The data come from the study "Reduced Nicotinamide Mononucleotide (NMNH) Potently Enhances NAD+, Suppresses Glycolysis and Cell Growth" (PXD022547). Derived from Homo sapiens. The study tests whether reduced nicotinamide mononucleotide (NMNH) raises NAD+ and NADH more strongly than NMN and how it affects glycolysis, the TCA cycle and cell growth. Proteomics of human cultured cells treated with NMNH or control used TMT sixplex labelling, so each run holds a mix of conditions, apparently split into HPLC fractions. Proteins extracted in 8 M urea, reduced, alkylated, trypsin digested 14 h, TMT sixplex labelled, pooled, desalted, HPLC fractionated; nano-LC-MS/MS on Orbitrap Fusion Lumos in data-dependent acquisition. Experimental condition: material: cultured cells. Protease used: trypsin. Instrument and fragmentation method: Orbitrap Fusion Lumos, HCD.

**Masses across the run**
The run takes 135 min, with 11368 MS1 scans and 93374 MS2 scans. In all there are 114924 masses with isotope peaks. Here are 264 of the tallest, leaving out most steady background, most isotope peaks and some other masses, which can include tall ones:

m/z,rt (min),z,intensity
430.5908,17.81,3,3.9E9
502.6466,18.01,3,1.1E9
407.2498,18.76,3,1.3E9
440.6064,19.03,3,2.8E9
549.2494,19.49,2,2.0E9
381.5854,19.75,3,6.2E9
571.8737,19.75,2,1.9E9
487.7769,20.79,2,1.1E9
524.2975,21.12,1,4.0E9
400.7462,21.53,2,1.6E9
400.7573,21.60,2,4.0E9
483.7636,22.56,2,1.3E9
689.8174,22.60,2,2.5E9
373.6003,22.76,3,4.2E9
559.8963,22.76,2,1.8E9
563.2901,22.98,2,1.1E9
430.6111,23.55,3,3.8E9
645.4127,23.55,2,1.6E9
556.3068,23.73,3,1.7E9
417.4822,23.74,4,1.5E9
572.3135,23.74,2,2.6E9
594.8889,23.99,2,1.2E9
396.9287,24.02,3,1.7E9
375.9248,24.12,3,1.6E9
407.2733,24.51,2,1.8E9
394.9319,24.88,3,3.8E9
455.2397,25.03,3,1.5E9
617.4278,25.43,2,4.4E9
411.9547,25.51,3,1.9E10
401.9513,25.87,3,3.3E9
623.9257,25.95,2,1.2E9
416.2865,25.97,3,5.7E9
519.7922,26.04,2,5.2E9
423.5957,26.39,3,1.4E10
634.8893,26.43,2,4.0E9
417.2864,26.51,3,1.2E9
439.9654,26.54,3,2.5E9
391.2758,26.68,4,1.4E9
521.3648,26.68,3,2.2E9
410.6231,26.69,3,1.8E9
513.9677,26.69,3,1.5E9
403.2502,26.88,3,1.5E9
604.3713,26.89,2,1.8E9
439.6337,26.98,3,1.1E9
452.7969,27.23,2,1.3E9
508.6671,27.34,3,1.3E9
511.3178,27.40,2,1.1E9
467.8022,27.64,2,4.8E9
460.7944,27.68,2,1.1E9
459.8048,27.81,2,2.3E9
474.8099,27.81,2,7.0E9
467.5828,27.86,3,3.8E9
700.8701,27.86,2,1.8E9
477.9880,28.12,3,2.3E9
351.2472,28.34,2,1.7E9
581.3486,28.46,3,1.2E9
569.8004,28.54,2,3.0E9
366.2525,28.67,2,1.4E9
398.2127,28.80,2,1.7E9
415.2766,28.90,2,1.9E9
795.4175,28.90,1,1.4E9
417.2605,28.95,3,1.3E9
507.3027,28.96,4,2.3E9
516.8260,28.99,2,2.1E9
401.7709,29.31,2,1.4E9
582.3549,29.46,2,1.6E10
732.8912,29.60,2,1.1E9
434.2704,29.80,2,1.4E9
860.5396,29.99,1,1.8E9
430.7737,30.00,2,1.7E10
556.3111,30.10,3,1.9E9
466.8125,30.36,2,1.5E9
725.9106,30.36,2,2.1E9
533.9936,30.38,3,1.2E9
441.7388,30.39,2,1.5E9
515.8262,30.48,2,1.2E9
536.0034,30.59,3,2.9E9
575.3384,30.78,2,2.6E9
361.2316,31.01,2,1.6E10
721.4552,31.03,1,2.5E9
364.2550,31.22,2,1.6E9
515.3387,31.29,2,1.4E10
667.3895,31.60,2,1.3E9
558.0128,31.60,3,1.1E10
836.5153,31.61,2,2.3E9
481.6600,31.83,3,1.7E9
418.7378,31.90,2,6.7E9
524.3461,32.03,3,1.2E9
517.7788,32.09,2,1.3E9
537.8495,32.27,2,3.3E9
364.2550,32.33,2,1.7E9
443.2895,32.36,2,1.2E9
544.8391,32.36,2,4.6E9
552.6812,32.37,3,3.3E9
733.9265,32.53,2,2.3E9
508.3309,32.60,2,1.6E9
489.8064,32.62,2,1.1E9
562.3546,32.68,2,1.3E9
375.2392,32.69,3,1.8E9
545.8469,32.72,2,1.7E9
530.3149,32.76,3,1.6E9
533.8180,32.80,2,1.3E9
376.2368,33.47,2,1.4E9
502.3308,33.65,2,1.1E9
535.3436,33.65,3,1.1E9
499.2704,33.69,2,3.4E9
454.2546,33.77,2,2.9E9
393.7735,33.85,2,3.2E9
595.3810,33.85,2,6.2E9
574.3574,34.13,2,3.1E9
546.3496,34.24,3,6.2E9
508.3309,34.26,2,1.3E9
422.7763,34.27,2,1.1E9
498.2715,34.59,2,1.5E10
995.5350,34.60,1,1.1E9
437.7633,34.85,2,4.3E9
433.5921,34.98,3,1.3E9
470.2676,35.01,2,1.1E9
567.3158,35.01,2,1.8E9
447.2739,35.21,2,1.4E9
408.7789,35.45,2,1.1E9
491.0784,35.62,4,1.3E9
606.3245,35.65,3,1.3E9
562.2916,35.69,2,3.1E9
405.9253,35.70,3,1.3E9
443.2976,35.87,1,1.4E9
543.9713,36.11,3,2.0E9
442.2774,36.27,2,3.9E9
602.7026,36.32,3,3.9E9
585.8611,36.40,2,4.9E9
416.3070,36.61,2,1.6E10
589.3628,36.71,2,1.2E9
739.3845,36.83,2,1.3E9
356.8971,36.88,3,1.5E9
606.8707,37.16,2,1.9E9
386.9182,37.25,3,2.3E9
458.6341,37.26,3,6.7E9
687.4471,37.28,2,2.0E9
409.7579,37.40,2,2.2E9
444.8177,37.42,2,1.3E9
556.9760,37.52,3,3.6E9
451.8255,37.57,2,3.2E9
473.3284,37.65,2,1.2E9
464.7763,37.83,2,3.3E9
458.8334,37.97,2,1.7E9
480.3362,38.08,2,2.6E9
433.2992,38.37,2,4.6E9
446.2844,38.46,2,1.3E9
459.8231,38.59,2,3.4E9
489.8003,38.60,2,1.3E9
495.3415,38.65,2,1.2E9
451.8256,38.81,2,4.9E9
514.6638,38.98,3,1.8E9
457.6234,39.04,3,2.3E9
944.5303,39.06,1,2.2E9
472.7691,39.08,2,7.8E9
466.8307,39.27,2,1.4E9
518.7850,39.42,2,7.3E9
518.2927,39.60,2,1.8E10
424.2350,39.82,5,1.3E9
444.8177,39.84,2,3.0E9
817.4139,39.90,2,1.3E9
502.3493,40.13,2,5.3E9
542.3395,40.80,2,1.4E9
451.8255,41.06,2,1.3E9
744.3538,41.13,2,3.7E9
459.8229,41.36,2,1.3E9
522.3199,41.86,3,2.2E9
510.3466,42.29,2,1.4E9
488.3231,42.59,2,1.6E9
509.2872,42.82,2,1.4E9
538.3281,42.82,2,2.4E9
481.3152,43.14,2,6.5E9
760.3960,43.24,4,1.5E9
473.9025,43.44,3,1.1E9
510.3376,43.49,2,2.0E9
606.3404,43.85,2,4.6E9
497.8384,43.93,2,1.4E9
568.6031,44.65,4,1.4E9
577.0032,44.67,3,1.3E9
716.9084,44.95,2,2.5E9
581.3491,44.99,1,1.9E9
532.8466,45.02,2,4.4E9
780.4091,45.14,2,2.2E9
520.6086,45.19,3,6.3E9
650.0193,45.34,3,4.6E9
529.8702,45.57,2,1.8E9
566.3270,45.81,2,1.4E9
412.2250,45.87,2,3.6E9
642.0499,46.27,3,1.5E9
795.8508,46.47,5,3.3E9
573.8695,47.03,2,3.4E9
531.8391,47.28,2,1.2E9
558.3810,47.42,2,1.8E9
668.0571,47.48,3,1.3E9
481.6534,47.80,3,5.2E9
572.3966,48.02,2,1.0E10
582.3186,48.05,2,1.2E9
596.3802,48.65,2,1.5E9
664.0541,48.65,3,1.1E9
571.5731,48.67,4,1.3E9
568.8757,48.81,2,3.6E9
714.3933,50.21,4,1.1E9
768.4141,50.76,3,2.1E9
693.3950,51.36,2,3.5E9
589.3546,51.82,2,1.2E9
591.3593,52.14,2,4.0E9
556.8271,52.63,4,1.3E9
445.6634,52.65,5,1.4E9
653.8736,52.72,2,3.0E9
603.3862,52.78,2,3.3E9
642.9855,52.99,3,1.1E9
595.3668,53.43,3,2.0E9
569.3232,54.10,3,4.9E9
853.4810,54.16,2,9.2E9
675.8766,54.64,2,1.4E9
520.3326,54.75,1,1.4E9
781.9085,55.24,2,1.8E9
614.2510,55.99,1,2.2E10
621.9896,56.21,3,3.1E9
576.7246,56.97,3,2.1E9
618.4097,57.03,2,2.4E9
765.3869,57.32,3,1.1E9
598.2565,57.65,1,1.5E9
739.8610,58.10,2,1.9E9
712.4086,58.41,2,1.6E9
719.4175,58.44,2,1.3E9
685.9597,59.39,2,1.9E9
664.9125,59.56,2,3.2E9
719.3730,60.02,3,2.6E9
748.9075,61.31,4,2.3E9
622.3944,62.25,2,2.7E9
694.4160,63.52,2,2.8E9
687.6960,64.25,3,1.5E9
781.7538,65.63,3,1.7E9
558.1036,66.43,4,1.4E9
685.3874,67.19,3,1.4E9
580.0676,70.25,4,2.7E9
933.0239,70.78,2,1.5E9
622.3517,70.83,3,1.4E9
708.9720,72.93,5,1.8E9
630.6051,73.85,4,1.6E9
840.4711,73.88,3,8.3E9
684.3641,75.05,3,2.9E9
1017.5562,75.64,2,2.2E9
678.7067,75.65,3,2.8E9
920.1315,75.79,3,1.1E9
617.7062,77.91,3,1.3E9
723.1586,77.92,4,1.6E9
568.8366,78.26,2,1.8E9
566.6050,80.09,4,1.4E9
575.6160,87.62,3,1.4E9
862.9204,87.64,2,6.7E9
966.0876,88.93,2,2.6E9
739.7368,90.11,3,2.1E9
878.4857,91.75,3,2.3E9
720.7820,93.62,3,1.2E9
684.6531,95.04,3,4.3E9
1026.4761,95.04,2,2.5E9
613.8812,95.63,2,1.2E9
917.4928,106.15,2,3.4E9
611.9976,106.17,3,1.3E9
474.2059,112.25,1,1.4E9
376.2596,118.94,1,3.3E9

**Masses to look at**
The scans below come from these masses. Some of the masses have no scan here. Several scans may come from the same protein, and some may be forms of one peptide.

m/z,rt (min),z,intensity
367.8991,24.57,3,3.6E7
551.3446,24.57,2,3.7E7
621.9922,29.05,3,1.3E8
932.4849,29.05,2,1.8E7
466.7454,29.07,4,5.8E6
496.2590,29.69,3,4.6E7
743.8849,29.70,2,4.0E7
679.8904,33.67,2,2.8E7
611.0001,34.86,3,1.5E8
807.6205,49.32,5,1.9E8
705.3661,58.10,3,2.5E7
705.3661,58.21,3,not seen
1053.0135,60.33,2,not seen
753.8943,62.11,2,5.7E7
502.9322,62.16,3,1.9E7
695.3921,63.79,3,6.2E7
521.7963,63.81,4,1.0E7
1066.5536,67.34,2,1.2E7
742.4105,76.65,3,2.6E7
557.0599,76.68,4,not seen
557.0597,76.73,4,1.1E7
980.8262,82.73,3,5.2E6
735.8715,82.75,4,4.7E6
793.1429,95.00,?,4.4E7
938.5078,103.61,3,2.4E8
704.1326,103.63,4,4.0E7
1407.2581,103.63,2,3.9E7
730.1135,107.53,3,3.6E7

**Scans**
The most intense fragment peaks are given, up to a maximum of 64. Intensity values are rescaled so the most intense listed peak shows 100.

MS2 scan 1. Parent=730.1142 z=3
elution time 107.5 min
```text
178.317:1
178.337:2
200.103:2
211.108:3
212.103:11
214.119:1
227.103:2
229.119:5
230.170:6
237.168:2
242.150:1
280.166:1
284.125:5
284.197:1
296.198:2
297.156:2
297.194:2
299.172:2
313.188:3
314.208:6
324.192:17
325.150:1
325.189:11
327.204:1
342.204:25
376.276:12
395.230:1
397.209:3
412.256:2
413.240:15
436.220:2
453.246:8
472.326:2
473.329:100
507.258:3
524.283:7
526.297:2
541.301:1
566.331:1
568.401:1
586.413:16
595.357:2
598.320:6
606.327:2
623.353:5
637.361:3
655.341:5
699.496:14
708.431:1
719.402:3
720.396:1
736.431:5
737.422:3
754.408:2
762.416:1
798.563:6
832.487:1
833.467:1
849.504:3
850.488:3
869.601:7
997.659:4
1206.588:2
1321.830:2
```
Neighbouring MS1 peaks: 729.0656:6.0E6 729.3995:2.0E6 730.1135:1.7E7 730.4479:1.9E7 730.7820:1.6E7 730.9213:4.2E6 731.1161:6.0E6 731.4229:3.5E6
Fragment annotation: none
Putative peptide: no confident match

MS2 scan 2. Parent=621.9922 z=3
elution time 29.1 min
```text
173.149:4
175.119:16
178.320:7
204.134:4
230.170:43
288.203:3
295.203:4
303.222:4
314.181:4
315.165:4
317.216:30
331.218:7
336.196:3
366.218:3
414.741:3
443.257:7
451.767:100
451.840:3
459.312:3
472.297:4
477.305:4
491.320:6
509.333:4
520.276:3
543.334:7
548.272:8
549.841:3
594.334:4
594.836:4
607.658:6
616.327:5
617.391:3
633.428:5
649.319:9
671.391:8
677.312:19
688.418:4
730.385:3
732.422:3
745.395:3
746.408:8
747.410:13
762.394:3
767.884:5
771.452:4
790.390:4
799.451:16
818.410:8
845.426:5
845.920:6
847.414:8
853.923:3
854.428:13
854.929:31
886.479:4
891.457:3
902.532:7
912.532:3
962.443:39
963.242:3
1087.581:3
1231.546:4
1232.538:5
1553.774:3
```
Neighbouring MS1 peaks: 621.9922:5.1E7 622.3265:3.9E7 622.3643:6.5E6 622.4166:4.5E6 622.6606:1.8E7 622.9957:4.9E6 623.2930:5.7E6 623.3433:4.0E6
Fragment annotation:
451.767 y6 2+
230.170 tag ion
962.443 b7
317.216 y3 2+
677.312 b4
175.119 y1
649.319 a4
548.272 b3
847.414 b6
671.391 internal PDTK(tmt)
443.257 y6-NH3 2+
331.218 b1
902.532 y6
845.920 b12 2+ iso1
845.426 b12 2+
633.428 y3
594.836 y9 2+ iso1
594.334 y9 2+
790.390 b5
303.222 a1
1231.546 b10
366.218 y4-NH3 2+
414.741 y5-NH3 2+
520.276 a3
459.312 internal TK(tmt)
Putative peptide: (tmt)-TGC(cam)ELGDGPDTK(tmt)R
Probability: 99%
Runners-up: -

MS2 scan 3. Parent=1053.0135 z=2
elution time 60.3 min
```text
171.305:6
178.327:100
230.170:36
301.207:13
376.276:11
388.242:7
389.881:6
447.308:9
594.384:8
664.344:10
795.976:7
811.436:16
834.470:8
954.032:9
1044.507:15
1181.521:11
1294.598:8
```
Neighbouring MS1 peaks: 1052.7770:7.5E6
Fragment annotation:
230.170 tag ion
811.436 y5
1044.507 precursor-NH3 2+
301.207 b1
1181.521 b8
376.276 y1
664.344 b4
447.308 y2
1294.598 b9
594.384 y3
388.242 b2
Putative peptide: (tmt)-ASFENNC(cam)EIGC(cam)FAK(tmt)
Probability: 99%
Runners-up: -

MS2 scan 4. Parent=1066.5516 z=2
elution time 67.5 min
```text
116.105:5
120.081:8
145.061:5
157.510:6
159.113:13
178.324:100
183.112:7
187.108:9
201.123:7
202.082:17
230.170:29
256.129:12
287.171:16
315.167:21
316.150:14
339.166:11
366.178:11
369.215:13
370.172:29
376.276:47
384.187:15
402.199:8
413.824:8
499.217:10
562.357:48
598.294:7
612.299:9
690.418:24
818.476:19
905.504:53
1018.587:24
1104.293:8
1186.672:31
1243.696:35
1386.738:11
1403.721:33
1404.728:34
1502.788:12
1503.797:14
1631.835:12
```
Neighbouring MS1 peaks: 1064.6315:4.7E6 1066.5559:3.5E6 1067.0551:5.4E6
Fragment annotation:
905.504 y5
562.357 y2
376.276 y1
1243.696 y9
1404.728 y10 iso1
1403.721 y10
1186.672 y8
230.170 tag ion
1018.587 y6
690.418 y3
315.167 b4
818.476 y4
202.082 b3
287.171 a4
384.187 b5-H2O
1503.797 y11 iso1
316.150 internal SVE
369.215 internal PALS
159.113 internal SV-CO
1502.788 y11
1631.835 y12
612.299 b7-H2O
187.108 internal SV
402.199 b5
201.123 internal LS
183.112 internal LS-H2O
145.061 b2
Putative peptide: SGGLSVEVC(cam)GPALSQQWK(tmt)
Probability: 99%
Runners-up: -

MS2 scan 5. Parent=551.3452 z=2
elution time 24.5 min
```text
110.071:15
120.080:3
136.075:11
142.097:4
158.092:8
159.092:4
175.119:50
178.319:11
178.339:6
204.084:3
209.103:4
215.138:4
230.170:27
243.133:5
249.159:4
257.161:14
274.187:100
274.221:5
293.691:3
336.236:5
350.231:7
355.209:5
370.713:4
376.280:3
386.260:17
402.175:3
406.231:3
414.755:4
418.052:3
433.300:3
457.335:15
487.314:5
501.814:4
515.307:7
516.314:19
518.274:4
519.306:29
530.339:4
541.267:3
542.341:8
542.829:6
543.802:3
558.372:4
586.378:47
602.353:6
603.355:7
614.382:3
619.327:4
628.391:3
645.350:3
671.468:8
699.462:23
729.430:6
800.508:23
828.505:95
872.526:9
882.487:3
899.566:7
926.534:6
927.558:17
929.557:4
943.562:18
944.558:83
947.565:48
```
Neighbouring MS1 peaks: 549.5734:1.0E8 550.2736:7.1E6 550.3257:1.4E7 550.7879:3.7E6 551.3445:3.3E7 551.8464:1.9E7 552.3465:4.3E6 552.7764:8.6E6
Fragment annotation:
274.187 y2
828.505 b5
175.119 y1
586.378 b3
230.170 tag ion
699.462 b4
800.508 a5
516.314 y4
927.558 b6
457.335 b2
257.161 y2-NH3
542.341 precursor-H2O 2+
158.092 y1-NH3
671.468 a4
350.231 b4 2+
729.430 internal K(tmt)ELE
542.829 precursor-NH3 2+
243.133 internal EL
558.372 a3
501.814 y6 2+
215.138 internal EL-CO
414.755 b5 2+
645.350 y5
Putative peptide: VK(tmt)ELEVR
Probability: 95%
Runners-up: -

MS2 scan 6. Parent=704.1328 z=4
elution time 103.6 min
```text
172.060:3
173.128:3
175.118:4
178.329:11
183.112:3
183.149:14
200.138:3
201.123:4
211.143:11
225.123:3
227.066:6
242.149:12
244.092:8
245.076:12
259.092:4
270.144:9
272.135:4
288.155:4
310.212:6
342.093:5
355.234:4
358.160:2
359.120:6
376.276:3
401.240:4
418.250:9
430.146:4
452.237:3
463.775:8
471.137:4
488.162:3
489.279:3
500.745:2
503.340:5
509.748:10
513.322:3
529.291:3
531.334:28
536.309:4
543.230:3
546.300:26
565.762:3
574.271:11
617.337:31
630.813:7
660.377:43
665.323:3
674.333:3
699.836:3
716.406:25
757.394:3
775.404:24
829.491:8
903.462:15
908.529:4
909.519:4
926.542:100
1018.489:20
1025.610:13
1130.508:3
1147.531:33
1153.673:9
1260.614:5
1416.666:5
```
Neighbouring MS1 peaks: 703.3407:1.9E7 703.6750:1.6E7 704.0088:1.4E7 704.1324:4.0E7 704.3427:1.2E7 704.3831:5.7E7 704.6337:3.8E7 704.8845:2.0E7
Fragment annotation:
926.542 y9
660.377 b4
1147.531 b8
617.337 y6
531.334 b3
546.300 y5
716.406 y7
775.404 b5
1018.489 b7
903.462 b6
183.149 internal PL-CO
1025.610 y10
242.149 internal LQ
245.076 internal ED
211.143 internal PL
418.250 b2
1153.673 y11
270.144 internal LSS-H2O
244.092 internal DQ
829.491 y8
463.775 y9 2+
359.120 internal DQD
310.212 internal VPL
227.066 internal ED-H2O
503.340 a3
1416.666 b11-H2O
1260.614 b9
355.234 internal LLQ
175.118 y1
288.155 internal LSS
401.240 internal LSSL
909.519 y9-NH3
201.123 internal SI
272.135 y2-NH3
908.529 y9-H2O
489.279 y4
173.128 internal SI-CO
488.162 internal EDQD
513.322 b3-H2O
183.112 internal SI-H2O
1130.508 b8-NH3
757.394 b5-H2O
358.160 internal IED
Putative peptide: (tmt)-TSIEDQDELSSLLQVPLVAGTVNR
Probability: 99%
Runners-up: -

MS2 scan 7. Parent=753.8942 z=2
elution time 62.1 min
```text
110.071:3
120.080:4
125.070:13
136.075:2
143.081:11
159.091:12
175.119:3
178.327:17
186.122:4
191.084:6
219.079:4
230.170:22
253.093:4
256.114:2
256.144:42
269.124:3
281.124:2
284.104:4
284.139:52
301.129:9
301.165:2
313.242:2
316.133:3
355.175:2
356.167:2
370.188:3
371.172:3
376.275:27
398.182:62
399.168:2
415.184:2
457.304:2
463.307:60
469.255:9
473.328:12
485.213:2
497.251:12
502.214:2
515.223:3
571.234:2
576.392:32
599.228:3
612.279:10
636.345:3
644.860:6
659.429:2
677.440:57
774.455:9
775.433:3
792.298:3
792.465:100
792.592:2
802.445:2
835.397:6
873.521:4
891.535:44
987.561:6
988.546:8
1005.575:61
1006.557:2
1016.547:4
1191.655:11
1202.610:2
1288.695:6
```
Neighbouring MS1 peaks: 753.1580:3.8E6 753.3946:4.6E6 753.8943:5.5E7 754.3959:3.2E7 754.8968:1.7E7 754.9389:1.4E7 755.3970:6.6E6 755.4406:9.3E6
Fragment annotation:
792.465 y5
398.182 internal PWN
1005.575 y7
463.307 y2
677.440 y4
284.139 internal PW
891.535 y6
256.144 internal PW-CO
576.392 y3
376.275 y1
230.170 tag ion
497.251 internal PWNV
159.091 immonium W
1191.655 y8
612.279 internal PWNVD
774.455 y5-H2O
301.129 internal WN
988.546 y7-NH3
644.860 y9 2+
191.084 a2
987.561 y7-H2O
873.521 y6-H2O
219.079 b2
599.228 b5-NH3
775.433 y5-NH3
316.133 b3
515.223 internal WNVD
636.345 y9-NH3 2+
659.429 y4-H2O
502.214 b4
Putative peptide: SMPWNVDTLSK(tmt)
Probability: 99%
Runners-up: -

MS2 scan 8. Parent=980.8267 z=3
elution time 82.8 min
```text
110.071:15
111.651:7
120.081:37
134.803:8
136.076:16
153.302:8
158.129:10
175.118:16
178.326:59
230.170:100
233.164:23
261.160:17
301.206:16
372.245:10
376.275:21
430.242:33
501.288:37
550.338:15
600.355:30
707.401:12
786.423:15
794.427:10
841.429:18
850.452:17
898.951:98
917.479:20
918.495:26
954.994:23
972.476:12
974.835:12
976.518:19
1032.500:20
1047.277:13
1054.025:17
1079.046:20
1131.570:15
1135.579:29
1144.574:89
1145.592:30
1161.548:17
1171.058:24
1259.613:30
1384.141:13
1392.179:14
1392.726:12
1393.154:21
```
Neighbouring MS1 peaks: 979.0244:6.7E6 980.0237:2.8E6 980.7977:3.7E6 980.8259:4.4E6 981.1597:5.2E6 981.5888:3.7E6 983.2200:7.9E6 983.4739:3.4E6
Fragment annotation:
230.170 tag ion
898.951 b11 2+
1144.574 y10
501.288 b3
120.081 immonium F
430.242 y4
1259.613 y11
600.355 b4
1171.058 b15 2+
954.994 y14 2+
1032.500 b7
917.479 b6
841.429 b10 2+
1161.548 b8
1054.025 b13 2+
136.076 immonium Y
175.118 y1
301.206 b1
786.423 b5
972.476 b12 2+
974.835 precursor-H2O 3+
372.245 b2
Putative peptide: (tmt)-AAEVWMDEYK(tmt)N(deam)FYYAAVPSAR
Probability: 99%
Runners-up: -

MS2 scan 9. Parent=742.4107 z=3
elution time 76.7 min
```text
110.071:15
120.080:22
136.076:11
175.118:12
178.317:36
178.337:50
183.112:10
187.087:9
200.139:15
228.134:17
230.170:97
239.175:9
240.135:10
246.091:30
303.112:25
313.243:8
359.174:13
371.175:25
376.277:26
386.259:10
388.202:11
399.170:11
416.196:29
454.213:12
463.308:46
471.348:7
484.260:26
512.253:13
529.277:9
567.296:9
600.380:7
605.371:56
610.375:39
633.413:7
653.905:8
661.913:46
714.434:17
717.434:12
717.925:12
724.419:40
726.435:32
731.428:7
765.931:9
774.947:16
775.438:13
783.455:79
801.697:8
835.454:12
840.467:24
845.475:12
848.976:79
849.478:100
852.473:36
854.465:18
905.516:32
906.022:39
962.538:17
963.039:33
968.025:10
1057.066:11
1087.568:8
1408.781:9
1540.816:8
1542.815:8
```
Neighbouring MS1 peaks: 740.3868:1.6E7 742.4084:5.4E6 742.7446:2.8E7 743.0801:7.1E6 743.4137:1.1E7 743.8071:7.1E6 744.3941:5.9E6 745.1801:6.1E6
Fragment annotation:
849.478 y10 2+ iso1
230.170 tag ion
783.455 y9 2+
848.976 y10 2+
605.371 y6 2+
463.308 y2
661.913 y7 2+
724.419 y4
906.022 y11 2+ iso1
610.375 y3
852.473 y5
963.039 y12 2+ iso1
726.435 y8 2+
905.516 y11 2+
246.091 internal MN
416.196 b4
376.277 y1
303.112 internal GMN
840.467 y10-NH3 2+
120.080 immonium F
228.134 internal NL
962.538 y12 2+
714.434 internal NELK(tmt)
774.947 y9-NH3 2+
200.139 internal NL-CO
359.174 internal MNL
512.253 b5-NH3
717.434 y8-H2O 2+
717.925 y8-NH3 2+
835.454 y5-NH3
388.202 a4
399.170 b4-NH3
529.277 b5
471.348 internal LK(tmt)
Putative peptide: LGMNLMNELK(tmt)QNFSK(tmt)
Probability: 99%
Runners-up: -

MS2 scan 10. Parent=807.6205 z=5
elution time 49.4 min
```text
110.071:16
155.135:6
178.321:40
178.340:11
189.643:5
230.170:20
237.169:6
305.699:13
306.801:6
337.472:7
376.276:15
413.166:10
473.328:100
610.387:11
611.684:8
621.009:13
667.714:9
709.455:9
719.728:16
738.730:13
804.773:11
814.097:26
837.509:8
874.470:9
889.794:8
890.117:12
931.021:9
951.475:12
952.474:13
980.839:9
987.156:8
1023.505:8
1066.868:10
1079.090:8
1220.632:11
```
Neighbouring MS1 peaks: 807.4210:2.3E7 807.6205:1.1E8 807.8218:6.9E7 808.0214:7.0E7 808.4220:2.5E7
Fragment annotation:
473.328 y2
814.097 b17 3+
230.170 tag ion
110.071 immonium H
719.728 b14 3+
376.276 y1
305.699 y3 2+
738.730 b15 3+
951.475 b21 3+
1220.632 b17 2+
610.387 y3
413.166 internal EGPE
709.455 y4
1079.090 b14 2+
837.509 y5
237.169 y2 2+
Putative peptide: (tmt)-VC(cam)LRNEEQMK(tmt)LPAEGPEPEADSQEQVHPK(tmt) isolated at M+1
Probability: 90%
Runners-up: -

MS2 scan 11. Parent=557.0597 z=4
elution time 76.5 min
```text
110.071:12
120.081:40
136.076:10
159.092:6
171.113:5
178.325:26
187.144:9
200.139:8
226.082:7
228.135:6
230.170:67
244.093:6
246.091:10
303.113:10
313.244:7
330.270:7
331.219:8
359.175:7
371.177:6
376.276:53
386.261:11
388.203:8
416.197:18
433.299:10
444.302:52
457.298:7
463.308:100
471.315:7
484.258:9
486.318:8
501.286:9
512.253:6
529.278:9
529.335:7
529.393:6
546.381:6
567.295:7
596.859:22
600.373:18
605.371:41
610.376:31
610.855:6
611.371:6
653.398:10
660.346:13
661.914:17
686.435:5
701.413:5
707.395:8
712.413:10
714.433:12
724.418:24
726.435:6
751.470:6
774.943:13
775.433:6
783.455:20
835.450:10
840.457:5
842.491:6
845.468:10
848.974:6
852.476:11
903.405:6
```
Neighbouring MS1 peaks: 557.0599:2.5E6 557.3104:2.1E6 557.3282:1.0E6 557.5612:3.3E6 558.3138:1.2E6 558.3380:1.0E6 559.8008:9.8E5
The same neutral mass as scan 9, at another charge and at about the same time. The peaks in common include scan 9's y3, y4, y5, y6 2+, y7 2+, y8 2+, y9 2+ and y10 2+.
Fragment annotation:
463.308 y2
230.170 tag ion
376.276 y1
605.371 y6 2+
120.081 immonium F
610.376 y3
724.418 y4
596.859 y6-NH3 2+
783.455 y9 2+
416.197 b4
661.914 y7 2+
774.943 y9-NH3 2+
714.433 internal NELK(tmt)
852.476 y5
246.091 internal MN
835.450 y5-NH3
653.398 y7-NH3 2+
303.113 internal GMN
529.278 b5
501.286 a5
388.203 a4
200.139 internal NL-CO
707.395 y4-NH3
226.082 internal NE-H2O
359.175 internal MNL
848.974 y10 2+
512.253 b5-NH3
726.435 y8 2+
903.405 b8
244.093 internal NE
228.135 internal NL
171.113 b2
840.457 y10-NH3 2+
Putative peptide: LGMNLMNELK(tmt)QNFSK(tmt)
Probability: 99%
Runners-up: -

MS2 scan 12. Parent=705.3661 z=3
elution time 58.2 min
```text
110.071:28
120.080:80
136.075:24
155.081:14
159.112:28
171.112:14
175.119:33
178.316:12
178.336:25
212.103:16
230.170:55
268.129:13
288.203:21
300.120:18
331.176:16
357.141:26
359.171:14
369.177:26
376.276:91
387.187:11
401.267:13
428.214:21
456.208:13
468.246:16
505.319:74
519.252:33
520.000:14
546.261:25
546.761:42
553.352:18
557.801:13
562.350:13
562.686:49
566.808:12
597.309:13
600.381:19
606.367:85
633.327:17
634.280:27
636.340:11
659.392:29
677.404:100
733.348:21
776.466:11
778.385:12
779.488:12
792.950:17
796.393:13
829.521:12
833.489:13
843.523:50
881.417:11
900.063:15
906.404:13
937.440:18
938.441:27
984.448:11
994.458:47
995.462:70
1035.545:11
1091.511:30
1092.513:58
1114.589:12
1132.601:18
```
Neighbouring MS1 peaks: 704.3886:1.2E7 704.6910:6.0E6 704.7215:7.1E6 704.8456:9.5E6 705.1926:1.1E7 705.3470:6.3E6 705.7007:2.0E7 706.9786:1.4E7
Fragment annotation:
120.080 immonium F
995.462 y9 iso1
1092.513 y10 iso1
230.170 tag ion
994.458 y9
546.761 y10 2+ iso1
175.119 y1
519.252 y4
1091.511 y10
938.441 y8 iso1
634.280 y5
546.261 y10 2+
733.348 y6
937.440 y8
Putative peptide: (tmt)-FDGRLGFPGGFVDTQDR isolated at M+1
Probability: 55%
Runners-up: none of these - 45%

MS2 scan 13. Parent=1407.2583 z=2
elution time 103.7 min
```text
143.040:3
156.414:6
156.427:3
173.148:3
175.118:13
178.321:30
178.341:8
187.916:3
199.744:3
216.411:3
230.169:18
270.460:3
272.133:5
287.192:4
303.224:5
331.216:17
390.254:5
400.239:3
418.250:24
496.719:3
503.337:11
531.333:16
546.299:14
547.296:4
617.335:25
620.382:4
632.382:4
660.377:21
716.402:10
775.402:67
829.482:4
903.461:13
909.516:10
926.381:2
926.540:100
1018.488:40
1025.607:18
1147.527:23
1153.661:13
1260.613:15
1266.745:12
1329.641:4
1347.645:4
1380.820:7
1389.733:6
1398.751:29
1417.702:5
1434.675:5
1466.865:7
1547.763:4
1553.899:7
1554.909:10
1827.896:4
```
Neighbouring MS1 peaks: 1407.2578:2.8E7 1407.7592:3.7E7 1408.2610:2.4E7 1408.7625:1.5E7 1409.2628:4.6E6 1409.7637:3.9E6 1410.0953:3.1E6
Same neutral mass as scan 6, in a different charge state and at about the same time. Shared peaks include that scan's y1, y5, y6, y7, y8, y9, y10 and y11.
Fragment annotation:
926.540 y9
775.402 b5
1018.488 b7
1398.751 precursor-NH3 2+
617.335 y6
418.250 b2
1147.527 b8
660.377 b4
1025.607 y10
230.169 tag ion
331.216 b1
531.333 b3
1260.613 b9
546.299 y5
1153.661 y11
175.118 y1
903.461 b6
1266.745 y12
503.337 a3
909.516 y9-NH3
1554.909 y15 iso1
716.402 y7
1553.899 y15
1466.865 y14
272.133 y2-NH3
390.254 a2
303.224 a1
1434.675 b11
1547.763 b12
829.482 y8
1347.645 b10
632.382 a4
1329.641 b10-H2O
400.239 b2-H2O
Putative peptide: (tmt)-TSIEDQDELSSLLQVPLVAGTVNR
Probability: 99%
Runners-up: -

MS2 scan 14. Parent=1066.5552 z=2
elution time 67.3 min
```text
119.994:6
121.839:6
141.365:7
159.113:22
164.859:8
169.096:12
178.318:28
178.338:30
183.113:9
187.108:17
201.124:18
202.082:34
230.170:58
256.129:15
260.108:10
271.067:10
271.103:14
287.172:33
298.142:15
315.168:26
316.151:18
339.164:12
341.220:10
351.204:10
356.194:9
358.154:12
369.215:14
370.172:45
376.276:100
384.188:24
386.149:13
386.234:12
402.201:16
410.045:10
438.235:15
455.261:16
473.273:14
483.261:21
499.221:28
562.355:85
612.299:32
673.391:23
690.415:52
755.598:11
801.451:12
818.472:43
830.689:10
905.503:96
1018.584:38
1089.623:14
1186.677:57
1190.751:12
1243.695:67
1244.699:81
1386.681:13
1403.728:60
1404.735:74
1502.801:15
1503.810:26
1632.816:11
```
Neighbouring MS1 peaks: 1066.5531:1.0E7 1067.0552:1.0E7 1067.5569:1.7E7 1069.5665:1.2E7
The same precursor as scan 4 and at about the same time. The peaks in common include scan 4's y3, y4, y5, y6, y8, y9, y10 and y11.
Fragment annotation:
376.276 y1
905.503 y5
562.355 y2
1244.699 y9 iso1
1404.735 y10 iso1
1243.695 y9
1403.728 y10
230.170 tag ion
1186.677 y8
690.415 y3
818.472 y4
1018.584 y6
202.082 b3
287.172 a4
612.299 b7-H2O
1503.810 y11 iso1
315.168 b4
384.188 b5-H2O
673.391 y3-NH3
159.113 internal SV-CO
483.261 b6-H2O
316.151 internal SVE
201.124 internal LS
187.108 internal SV
402.201 b5
298.142 internal SVE-H2O
1502.801 y11
369.215 internal PALS
1089.623 y7
386.149 internal C(cam)GPA
169.096 internal PA
801.451 y4-NH3
260.108 internal VC(cam)
183.113 internal LS-H2O
Putative peptide: SGGLSVEVC(cam)GPALSQQWK(tmt)
Probability: 99%
Runners-up: -

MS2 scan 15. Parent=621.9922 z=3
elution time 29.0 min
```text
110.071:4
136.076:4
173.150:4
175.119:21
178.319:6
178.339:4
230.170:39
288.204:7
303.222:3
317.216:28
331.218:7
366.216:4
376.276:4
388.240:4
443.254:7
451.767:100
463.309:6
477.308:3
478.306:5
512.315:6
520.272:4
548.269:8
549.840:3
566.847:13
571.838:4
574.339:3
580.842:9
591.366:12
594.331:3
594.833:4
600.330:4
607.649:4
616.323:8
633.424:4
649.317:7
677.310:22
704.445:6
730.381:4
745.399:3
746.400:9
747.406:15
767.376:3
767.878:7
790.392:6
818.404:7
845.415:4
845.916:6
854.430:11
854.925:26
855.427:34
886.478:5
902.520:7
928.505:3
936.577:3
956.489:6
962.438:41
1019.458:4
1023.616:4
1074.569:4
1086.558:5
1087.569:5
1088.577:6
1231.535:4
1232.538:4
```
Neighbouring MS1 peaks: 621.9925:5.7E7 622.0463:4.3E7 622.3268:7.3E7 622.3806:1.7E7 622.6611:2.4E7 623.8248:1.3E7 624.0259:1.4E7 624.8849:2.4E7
Same precursor as scan 2 and at about the same time. The peaks in common include that scan's b10, b12 2+, y1, y3, y3 2+, y6, y6 2+ and y9 2+.
Fragment annotation:
451.767 y6 2+
962.438 b7
230.170 tag ion
317.216 y3 2+
677.310 b4
175.119 y1
548.269 b3
616.323 precursor-NH3 3+
649.317 a4
443.254 y6-NH3 2+
902.520 y6
331.218 b1
790.392 b5
845.916 b12 2+ iso1
594.833 y9 2+ iso1
1232.538 b10 iso1
388.240 b2
366.216 y4-NH3 2+
633.424 y3
1019.458 b8
1231.535 b10
520.272 a3
845.415 b12 2+
1074.569 y8
767.376 y12 2+
303.222 a1
594.331 y9 2+
574.339 internal DTK(tmt)
Putative peptide: (tmt)-TGC(cam)ELGDGPDTK(tmt)R
Probability: 99%
Runners-up: -

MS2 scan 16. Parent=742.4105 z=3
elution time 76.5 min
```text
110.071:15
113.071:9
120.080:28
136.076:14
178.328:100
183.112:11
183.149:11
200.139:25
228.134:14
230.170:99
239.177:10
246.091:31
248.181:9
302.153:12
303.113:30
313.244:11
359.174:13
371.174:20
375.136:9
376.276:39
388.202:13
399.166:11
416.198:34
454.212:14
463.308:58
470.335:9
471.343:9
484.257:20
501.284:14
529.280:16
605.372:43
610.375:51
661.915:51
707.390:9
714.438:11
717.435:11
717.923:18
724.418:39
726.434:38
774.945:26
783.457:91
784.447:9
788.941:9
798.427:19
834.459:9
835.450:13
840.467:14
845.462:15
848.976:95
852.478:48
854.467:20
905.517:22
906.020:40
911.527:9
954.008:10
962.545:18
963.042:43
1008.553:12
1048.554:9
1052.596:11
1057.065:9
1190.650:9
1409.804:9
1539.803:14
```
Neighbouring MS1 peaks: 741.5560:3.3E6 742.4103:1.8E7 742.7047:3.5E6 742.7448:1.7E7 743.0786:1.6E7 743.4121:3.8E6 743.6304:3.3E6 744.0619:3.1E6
Same neutral mass as scan 11, at another charge and at about the same time. Shared peaks include scan 11's y3, y4, y5, y6 2+, y7 2+, y8 2+, y9 2+ and y10 2+.
Fragment annotation:
230.170 tag ion
848.976 y10 2+
783.457 y9 2+
463.308 y2
661.915 y7 2+
610.375 y3
852.478 y5
605.372 y6 2+
906.020 y11 2+ iso1
376.276 y1
724.418 y4
726.434 y8 2+
416.198 b4
246.091 internal MN
303.113 internal GMN
120.080 immonium F
774.945 y9-NH3 2+
200.139 internal NL-CO
905.517 y11 2+
717.923 y8-NH3 2+
962.545 y12 2+
529.280 b5
840.467 y10-NH3 2+
228.134 internal NL
501.284 a5
835.450 y5-NH3
359.174 internal MNL
388.202 a4
302.153 b3
399.166 b4-NH3
714.438 internal NELK(tmt)
717.435 y8-H2O 2+
834.459 y5-H2O
375.136 internal MNE
707.390 y4-NH3
Putative peptide: LGMNLMNELK(tmt)QNFSK(tmt)
Probability: 99%
Runners-up: -

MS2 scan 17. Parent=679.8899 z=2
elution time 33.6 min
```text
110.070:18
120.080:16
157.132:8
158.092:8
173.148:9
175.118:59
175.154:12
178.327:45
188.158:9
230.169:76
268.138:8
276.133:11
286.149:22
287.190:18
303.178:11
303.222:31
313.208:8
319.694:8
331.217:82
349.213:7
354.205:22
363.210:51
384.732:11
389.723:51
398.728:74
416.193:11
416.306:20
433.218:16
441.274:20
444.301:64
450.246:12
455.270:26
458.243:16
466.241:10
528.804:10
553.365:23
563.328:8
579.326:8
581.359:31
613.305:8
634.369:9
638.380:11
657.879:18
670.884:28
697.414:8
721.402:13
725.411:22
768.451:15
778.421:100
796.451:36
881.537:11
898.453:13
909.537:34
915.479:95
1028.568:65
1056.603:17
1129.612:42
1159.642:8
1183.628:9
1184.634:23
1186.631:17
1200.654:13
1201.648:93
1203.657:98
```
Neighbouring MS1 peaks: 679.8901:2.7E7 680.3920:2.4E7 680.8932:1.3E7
Fragment annotation:
778.421 y7
915.479 y8
331.217 b1
230.169 tag ion
398.728 b6 2+
1028.568 y9
444.301 b2
175.118 y1
363.210 b5 2+
389.723 b6-H2O 2+
796.451 b6
909.537 b7
303.222 a1
581.359 b3
670.884 precursor-H2O 2+
455.270 b7 2+
553.365 a3
354.205 b5-H2O 2+
286.149 y2-NH3
725.411 b5
416.306 a2
110.070 immonium H
1056.603 b8
458.243 y8 2+
120.080 immonium F
433.218 y3-NH3
768.451 a6
721.402 y6
898.453 y8-NH3
450.246 y3
881.537 a7
276.133 internal FQ
638.380 b4
303.178 y2
528.804 b8 2+
634.369 y5
697.414 a5
563.328 y4
158.092 y1-NH3
Putative peptide: (tmt)-TLHGSALFQR
Probability: 99%
Runners-up: -

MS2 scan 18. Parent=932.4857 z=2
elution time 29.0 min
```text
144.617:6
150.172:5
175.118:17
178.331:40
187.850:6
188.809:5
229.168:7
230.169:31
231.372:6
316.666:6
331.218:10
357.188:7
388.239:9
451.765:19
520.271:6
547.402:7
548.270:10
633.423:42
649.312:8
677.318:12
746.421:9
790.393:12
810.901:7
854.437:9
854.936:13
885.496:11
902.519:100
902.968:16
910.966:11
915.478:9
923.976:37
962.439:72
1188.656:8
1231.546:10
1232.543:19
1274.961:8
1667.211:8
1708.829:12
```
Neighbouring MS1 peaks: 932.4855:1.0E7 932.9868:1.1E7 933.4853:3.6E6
Same neutral mass as scan 2, at another charge and at about the same time. The peaks in common include scan 2's b4, b5, b7, b10, y1, y3, y6 and y6 2+.
Fragment annotation:
902.519 y6
962.439 b7
633.423 y3
923.976 precursor-NH3 2+
230.169 tag ion
451.765 y6 2+
175.118 y1
790.393 b5
677.318 b4
885.496 y6-NH3
331.218 b1
548.270 b3
1231.546 b10
388.239 b2
649.312 a4
520.271 a3
Putative peptide: (tmt)-TGC(cam)ELGDGPDTK(tmt)R
Probability: 99%
Runners-up: -

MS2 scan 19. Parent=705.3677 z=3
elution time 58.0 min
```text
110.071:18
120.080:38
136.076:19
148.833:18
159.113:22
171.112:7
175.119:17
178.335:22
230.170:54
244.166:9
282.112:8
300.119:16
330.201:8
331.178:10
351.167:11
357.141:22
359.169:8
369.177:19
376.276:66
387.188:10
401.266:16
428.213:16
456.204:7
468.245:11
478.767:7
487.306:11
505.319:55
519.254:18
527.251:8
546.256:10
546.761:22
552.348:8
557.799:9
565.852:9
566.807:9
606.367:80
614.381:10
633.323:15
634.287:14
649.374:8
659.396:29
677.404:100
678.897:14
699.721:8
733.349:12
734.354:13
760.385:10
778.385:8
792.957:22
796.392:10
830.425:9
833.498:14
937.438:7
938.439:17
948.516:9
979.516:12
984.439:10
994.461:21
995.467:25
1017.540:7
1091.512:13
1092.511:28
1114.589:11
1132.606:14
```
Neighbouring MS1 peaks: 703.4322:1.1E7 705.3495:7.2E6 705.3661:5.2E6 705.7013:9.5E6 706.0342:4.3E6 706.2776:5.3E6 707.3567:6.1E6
Fragment annotation:
230.170 tag ion
120.080 immonium F
1092.511 y10 iso1
995.467 y9 iso1
546.761 y10 2+ iso1
994.461 y9
519.254 y4
175.119 y1
938.439 y8 iso1
734.354 y6 iso1
1091.512 y10
733.349 y6
546.256 y10 2+
937.438 y8
Putative peptide: (tmt)-FDGRLGFPGGFVDTQDR isolated at M+1
Probability: 75%
Runners-up: none of these - 25%

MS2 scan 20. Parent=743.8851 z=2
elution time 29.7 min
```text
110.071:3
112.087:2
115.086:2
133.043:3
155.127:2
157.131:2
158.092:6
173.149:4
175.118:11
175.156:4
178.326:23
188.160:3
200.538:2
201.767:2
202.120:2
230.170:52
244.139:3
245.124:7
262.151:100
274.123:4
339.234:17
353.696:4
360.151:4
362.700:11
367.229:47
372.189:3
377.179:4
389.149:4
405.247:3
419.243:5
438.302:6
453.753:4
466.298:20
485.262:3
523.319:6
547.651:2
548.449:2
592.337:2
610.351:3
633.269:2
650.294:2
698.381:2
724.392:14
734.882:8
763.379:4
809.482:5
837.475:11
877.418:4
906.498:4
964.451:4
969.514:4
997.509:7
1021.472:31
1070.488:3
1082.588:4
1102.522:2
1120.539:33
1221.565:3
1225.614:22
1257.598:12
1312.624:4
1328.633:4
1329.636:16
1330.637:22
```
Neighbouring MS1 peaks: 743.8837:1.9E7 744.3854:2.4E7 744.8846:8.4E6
Fragment annotation:
262.151 y2
230.170 tag ion
367.229 b1
1120.539 y10
1021.472 y9
1225.614 b9
466.298 b2
339.234 a1
724.392 b5
837.475 b6
362.700 b5 2+
175.118 y1
734.882 precursor-H2O 2+
245.124 y2-NH3
997.509 b7
523.319 b3
438.302 a2
158.092 y1-NH3
419.243 b6 2+
809.482 a6
964.451 y8
877.418 y7
969.514 a7
377.179 y3
763.379 y6
274.123 internal LC(cam)
389.149 internal C(cam)LD
353.696 b5-H2O 2+
360.151 y3-NH3
110.071 immonium H
133.043 immonium C(cam)
244.139 y2-H2O
372.189 internal GSNL
610.351 b4
1102.522 y10-H2O
592.337 b4-H2O
633.269 y5-NH3
650.294 y5
112.087 immonium R-NH3
Putative peptide: (tmt)-HVGSNLC(cam)LDSR
Probability: 99%
Runners-up: -

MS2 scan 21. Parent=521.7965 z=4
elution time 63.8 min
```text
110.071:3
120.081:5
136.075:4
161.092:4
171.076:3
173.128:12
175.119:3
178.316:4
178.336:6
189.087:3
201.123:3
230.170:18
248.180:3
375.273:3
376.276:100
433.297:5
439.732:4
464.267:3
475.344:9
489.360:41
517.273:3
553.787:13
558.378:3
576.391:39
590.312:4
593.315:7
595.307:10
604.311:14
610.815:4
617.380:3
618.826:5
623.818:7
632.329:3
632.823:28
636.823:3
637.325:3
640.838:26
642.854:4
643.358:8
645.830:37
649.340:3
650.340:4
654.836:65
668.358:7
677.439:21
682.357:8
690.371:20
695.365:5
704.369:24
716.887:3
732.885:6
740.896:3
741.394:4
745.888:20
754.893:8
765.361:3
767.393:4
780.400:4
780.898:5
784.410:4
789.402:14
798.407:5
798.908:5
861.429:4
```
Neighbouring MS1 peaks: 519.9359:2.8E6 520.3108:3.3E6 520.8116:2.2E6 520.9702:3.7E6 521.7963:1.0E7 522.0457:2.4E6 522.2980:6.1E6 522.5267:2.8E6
Fragment annotation:
376.276 y1
654.836 b9 2+
489.360 y2
576.391 y3
645.830 b9-H2O 2+
704.369 b10 2+
677.439 y4
745.888 b11-H2O 2+
230.170 tag ion
789.402 b12-H2O 2+
604.311 b8 2+
553.787 b7 2+
173.128 internal TV-CO
595.307 b8-H2O 2+
754.893 b11 2+
593.315 b3
695.365 b10-H2O 2+
120.081 immonium F
798.908 b12 2+ iso1
798.407 b12 2+
161.092 internal TS-CO
861.429 b5-NH3
439.732 b5 2+
171.076 internal TS-H2O
189.087 internal TS
558.378 y3-H2O
464.267 b2
201.123 internal TV
Putative peptide: (tmt)-SFEERVETTVTSLK(tmt)
Probability: 99%
Runners-up: -

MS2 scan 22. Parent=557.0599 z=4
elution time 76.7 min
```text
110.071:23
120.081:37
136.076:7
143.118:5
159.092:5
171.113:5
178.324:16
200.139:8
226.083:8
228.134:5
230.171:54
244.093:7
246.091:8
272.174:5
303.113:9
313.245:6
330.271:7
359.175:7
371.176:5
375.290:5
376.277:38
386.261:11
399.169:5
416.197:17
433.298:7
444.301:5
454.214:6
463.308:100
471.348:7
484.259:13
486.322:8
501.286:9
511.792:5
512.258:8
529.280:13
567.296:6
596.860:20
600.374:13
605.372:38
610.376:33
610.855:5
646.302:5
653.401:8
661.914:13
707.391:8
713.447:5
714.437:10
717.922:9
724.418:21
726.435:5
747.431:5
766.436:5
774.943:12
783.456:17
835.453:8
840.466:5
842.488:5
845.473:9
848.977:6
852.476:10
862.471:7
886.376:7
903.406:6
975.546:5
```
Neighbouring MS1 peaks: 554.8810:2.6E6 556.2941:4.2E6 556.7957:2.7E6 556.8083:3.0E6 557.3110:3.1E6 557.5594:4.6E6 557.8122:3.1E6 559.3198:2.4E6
The same neutral mass as scan 9, in a different charge state and at about the same time. Recurring here: scan 9's y3, y4, y5, y6 2+, y7 2+, y8 2+, y9 2+ and y10 2+.
Fragment annotation:
463.308 y2
230.171 tag ion
376.277 y1
605.372 y6 2+
120.081 immonium F
610.376 y3
724.418 y4
596.860 y6-NH3 2+
783.456 y9 2+
416.197 b4
661.914 y7 2+
529.280 b5
774.943 y9-NH3 2+
714.437 internal NELK(tmt)
852.476 y5
303.113 internal GMN
501.286 a5
717.922 y8-NH3 2+
835.453 y5-NH3
246.091 internal MN
200.139 internal NL-CO
486.322 internal K(tmt)Q
707.391 y4-NH3
512.258 b5-NH3
226.083 internal NE-H2O
653.401 y7-NH3 2+
886.376 b8-NH3
359.175 internal MNL
471.348 internal LK(tmt)
244.093 internal NE
903.406 b8
848.977 y10 2+
713.447 internal LK(tmt)QN
840.466 y10-NH3 2+
726.435 y8 2+
747.431 internal K(tmt)QNF
171.113 b2
228.134 internal NL
143.118 a2
399.169 b4-NH3
Putative peptide: LGMNLMNELK(tmt)QNFSK(tmt)
Probability: 99%
Runners-up: -

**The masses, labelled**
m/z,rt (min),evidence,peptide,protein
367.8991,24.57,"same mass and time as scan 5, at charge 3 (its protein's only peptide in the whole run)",VK(tmt)ELEVR,NDUFB5 (or a close relative) (rests on one peptide)
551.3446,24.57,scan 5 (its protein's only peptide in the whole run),VK(tmt)ELEVR,NDUFB5 (or a close relative) (rests on one peptide)
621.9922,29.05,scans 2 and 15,(tmt)-TGC(cam)ELGDGPDTK(tmt)R,PAGE1
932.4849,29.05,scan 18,(tmt)-TGC(cam)ELGDGPDTK(tmt)R,PAGE1
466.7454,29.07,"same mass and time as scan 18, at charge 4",(tmt)-TGC(cam)ELGDGPDTK(tmt)R,PAGE1
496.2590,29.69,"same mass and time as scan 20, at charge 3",(tmt)-HVGSNLC(cam)LDSR,GALNT2
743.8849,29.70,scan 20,(tmt)-HVGSNLC(cam)LDSR,GALNT2
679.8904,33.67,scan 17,(tmt)-TLHGSALFQR,PNPT1
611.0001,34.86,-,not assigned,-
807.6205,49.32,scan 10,(tmt)-VC(cam)LRNEEQMK(tmt)LPAEGPEPEADSQEQVHPK(tmt) isolated at M+1,PAGE1
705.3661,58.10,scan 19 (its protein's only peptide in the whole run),(tmt)-FDGRLGFPGGFVDTQDR isolated at M+1 (uncertain),"NUDT16, if the peptide is right (rests on one peptide)"
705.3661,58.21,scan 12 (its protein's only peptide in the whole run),(tmt)-FDGRLGFPGGFVDTQDR isolated at M+1 (uncertain),"NUDT16, if the peptide is right (rests on one peptide)"
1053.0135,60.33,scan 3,(tmt)-ASFENNC(cam)EIGC(cam)FAK(tmt),EIF6
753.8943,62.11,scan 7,SMPWNVDTLSK(tmt),CDC37
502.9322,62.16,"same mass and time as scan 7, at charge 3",SMPWNVDTLSK(tmt),CDC37
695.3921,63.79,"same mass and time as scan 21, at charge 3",(tmt)-SFEERVETTVTSLK(tmt),TPD52L1
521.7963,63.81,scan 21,(tmt)-SFEERVETTVTSLK(tmt),TPD52L1
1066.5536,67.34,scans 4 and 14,SGGLSVEVC(cam)GPALSQQWK(tmt),GALNT2
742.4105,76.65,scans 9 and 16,LGMNLMNELK(tmt)QNFSK(tmt),TPD52L1
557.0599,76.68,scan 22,LGMNLMNELK(tmt)QNFSK(tmt),TPD52L1
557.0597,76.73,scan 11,LGMNLMNELK(tmt)QNFSK(tmt),TPD52L1
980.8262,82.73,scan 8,(tmt)-AAEVWMDEYK(tmt)N(deam)FYYAAVPSAR,GALNT2
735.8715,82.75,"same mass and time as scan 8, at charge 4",(tmt)-AAEVWMDEYK(tmt)N(deam)FYYAAVPSAR,GALNT2
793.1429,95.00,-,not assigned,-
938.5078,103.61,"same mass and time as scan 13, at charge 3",(tmt)-TSIEDQDELSSLLQVPLVAGTVNR,EIF6
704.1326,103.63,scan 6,(tmt)-TSIEDQDELSSLLQVPLVAGTVNR,EIF6
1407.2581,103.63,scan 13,(tmt)-TSIEDQDELSSLLQVPLVAGTVNR,EIF6
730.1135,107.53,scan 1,not assigned,-

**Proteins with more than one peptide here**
- Scans 2, 10, 15 and 18: 2 peptides of P antigen family member 1 (PAGE1, O75459). These scans cover residues 71-112 of its 146 residues.
- Scans 3, 6 and 13: 2 peptides of Eukaryotic translation initiation factor 6 (EIF6, P56537). These scans cover residues 5-18 and 165-188 of its 245 residues.
- Scans 4, 8, 14 and 20: 3 peptides of Polypeptide N-acetylgalactosaminyltransferase 2 (GALNT2, Q10471). These scans cover residues 384-404, 533-543 and 547-564 of its 571 residues.
- Scans 9, 11, 16, 21 and 22: 2 peptides of Tumor protein D53 (TPD52L1, Q16890). These scans cover residues 71-85 and 149-162 of its 204 residues.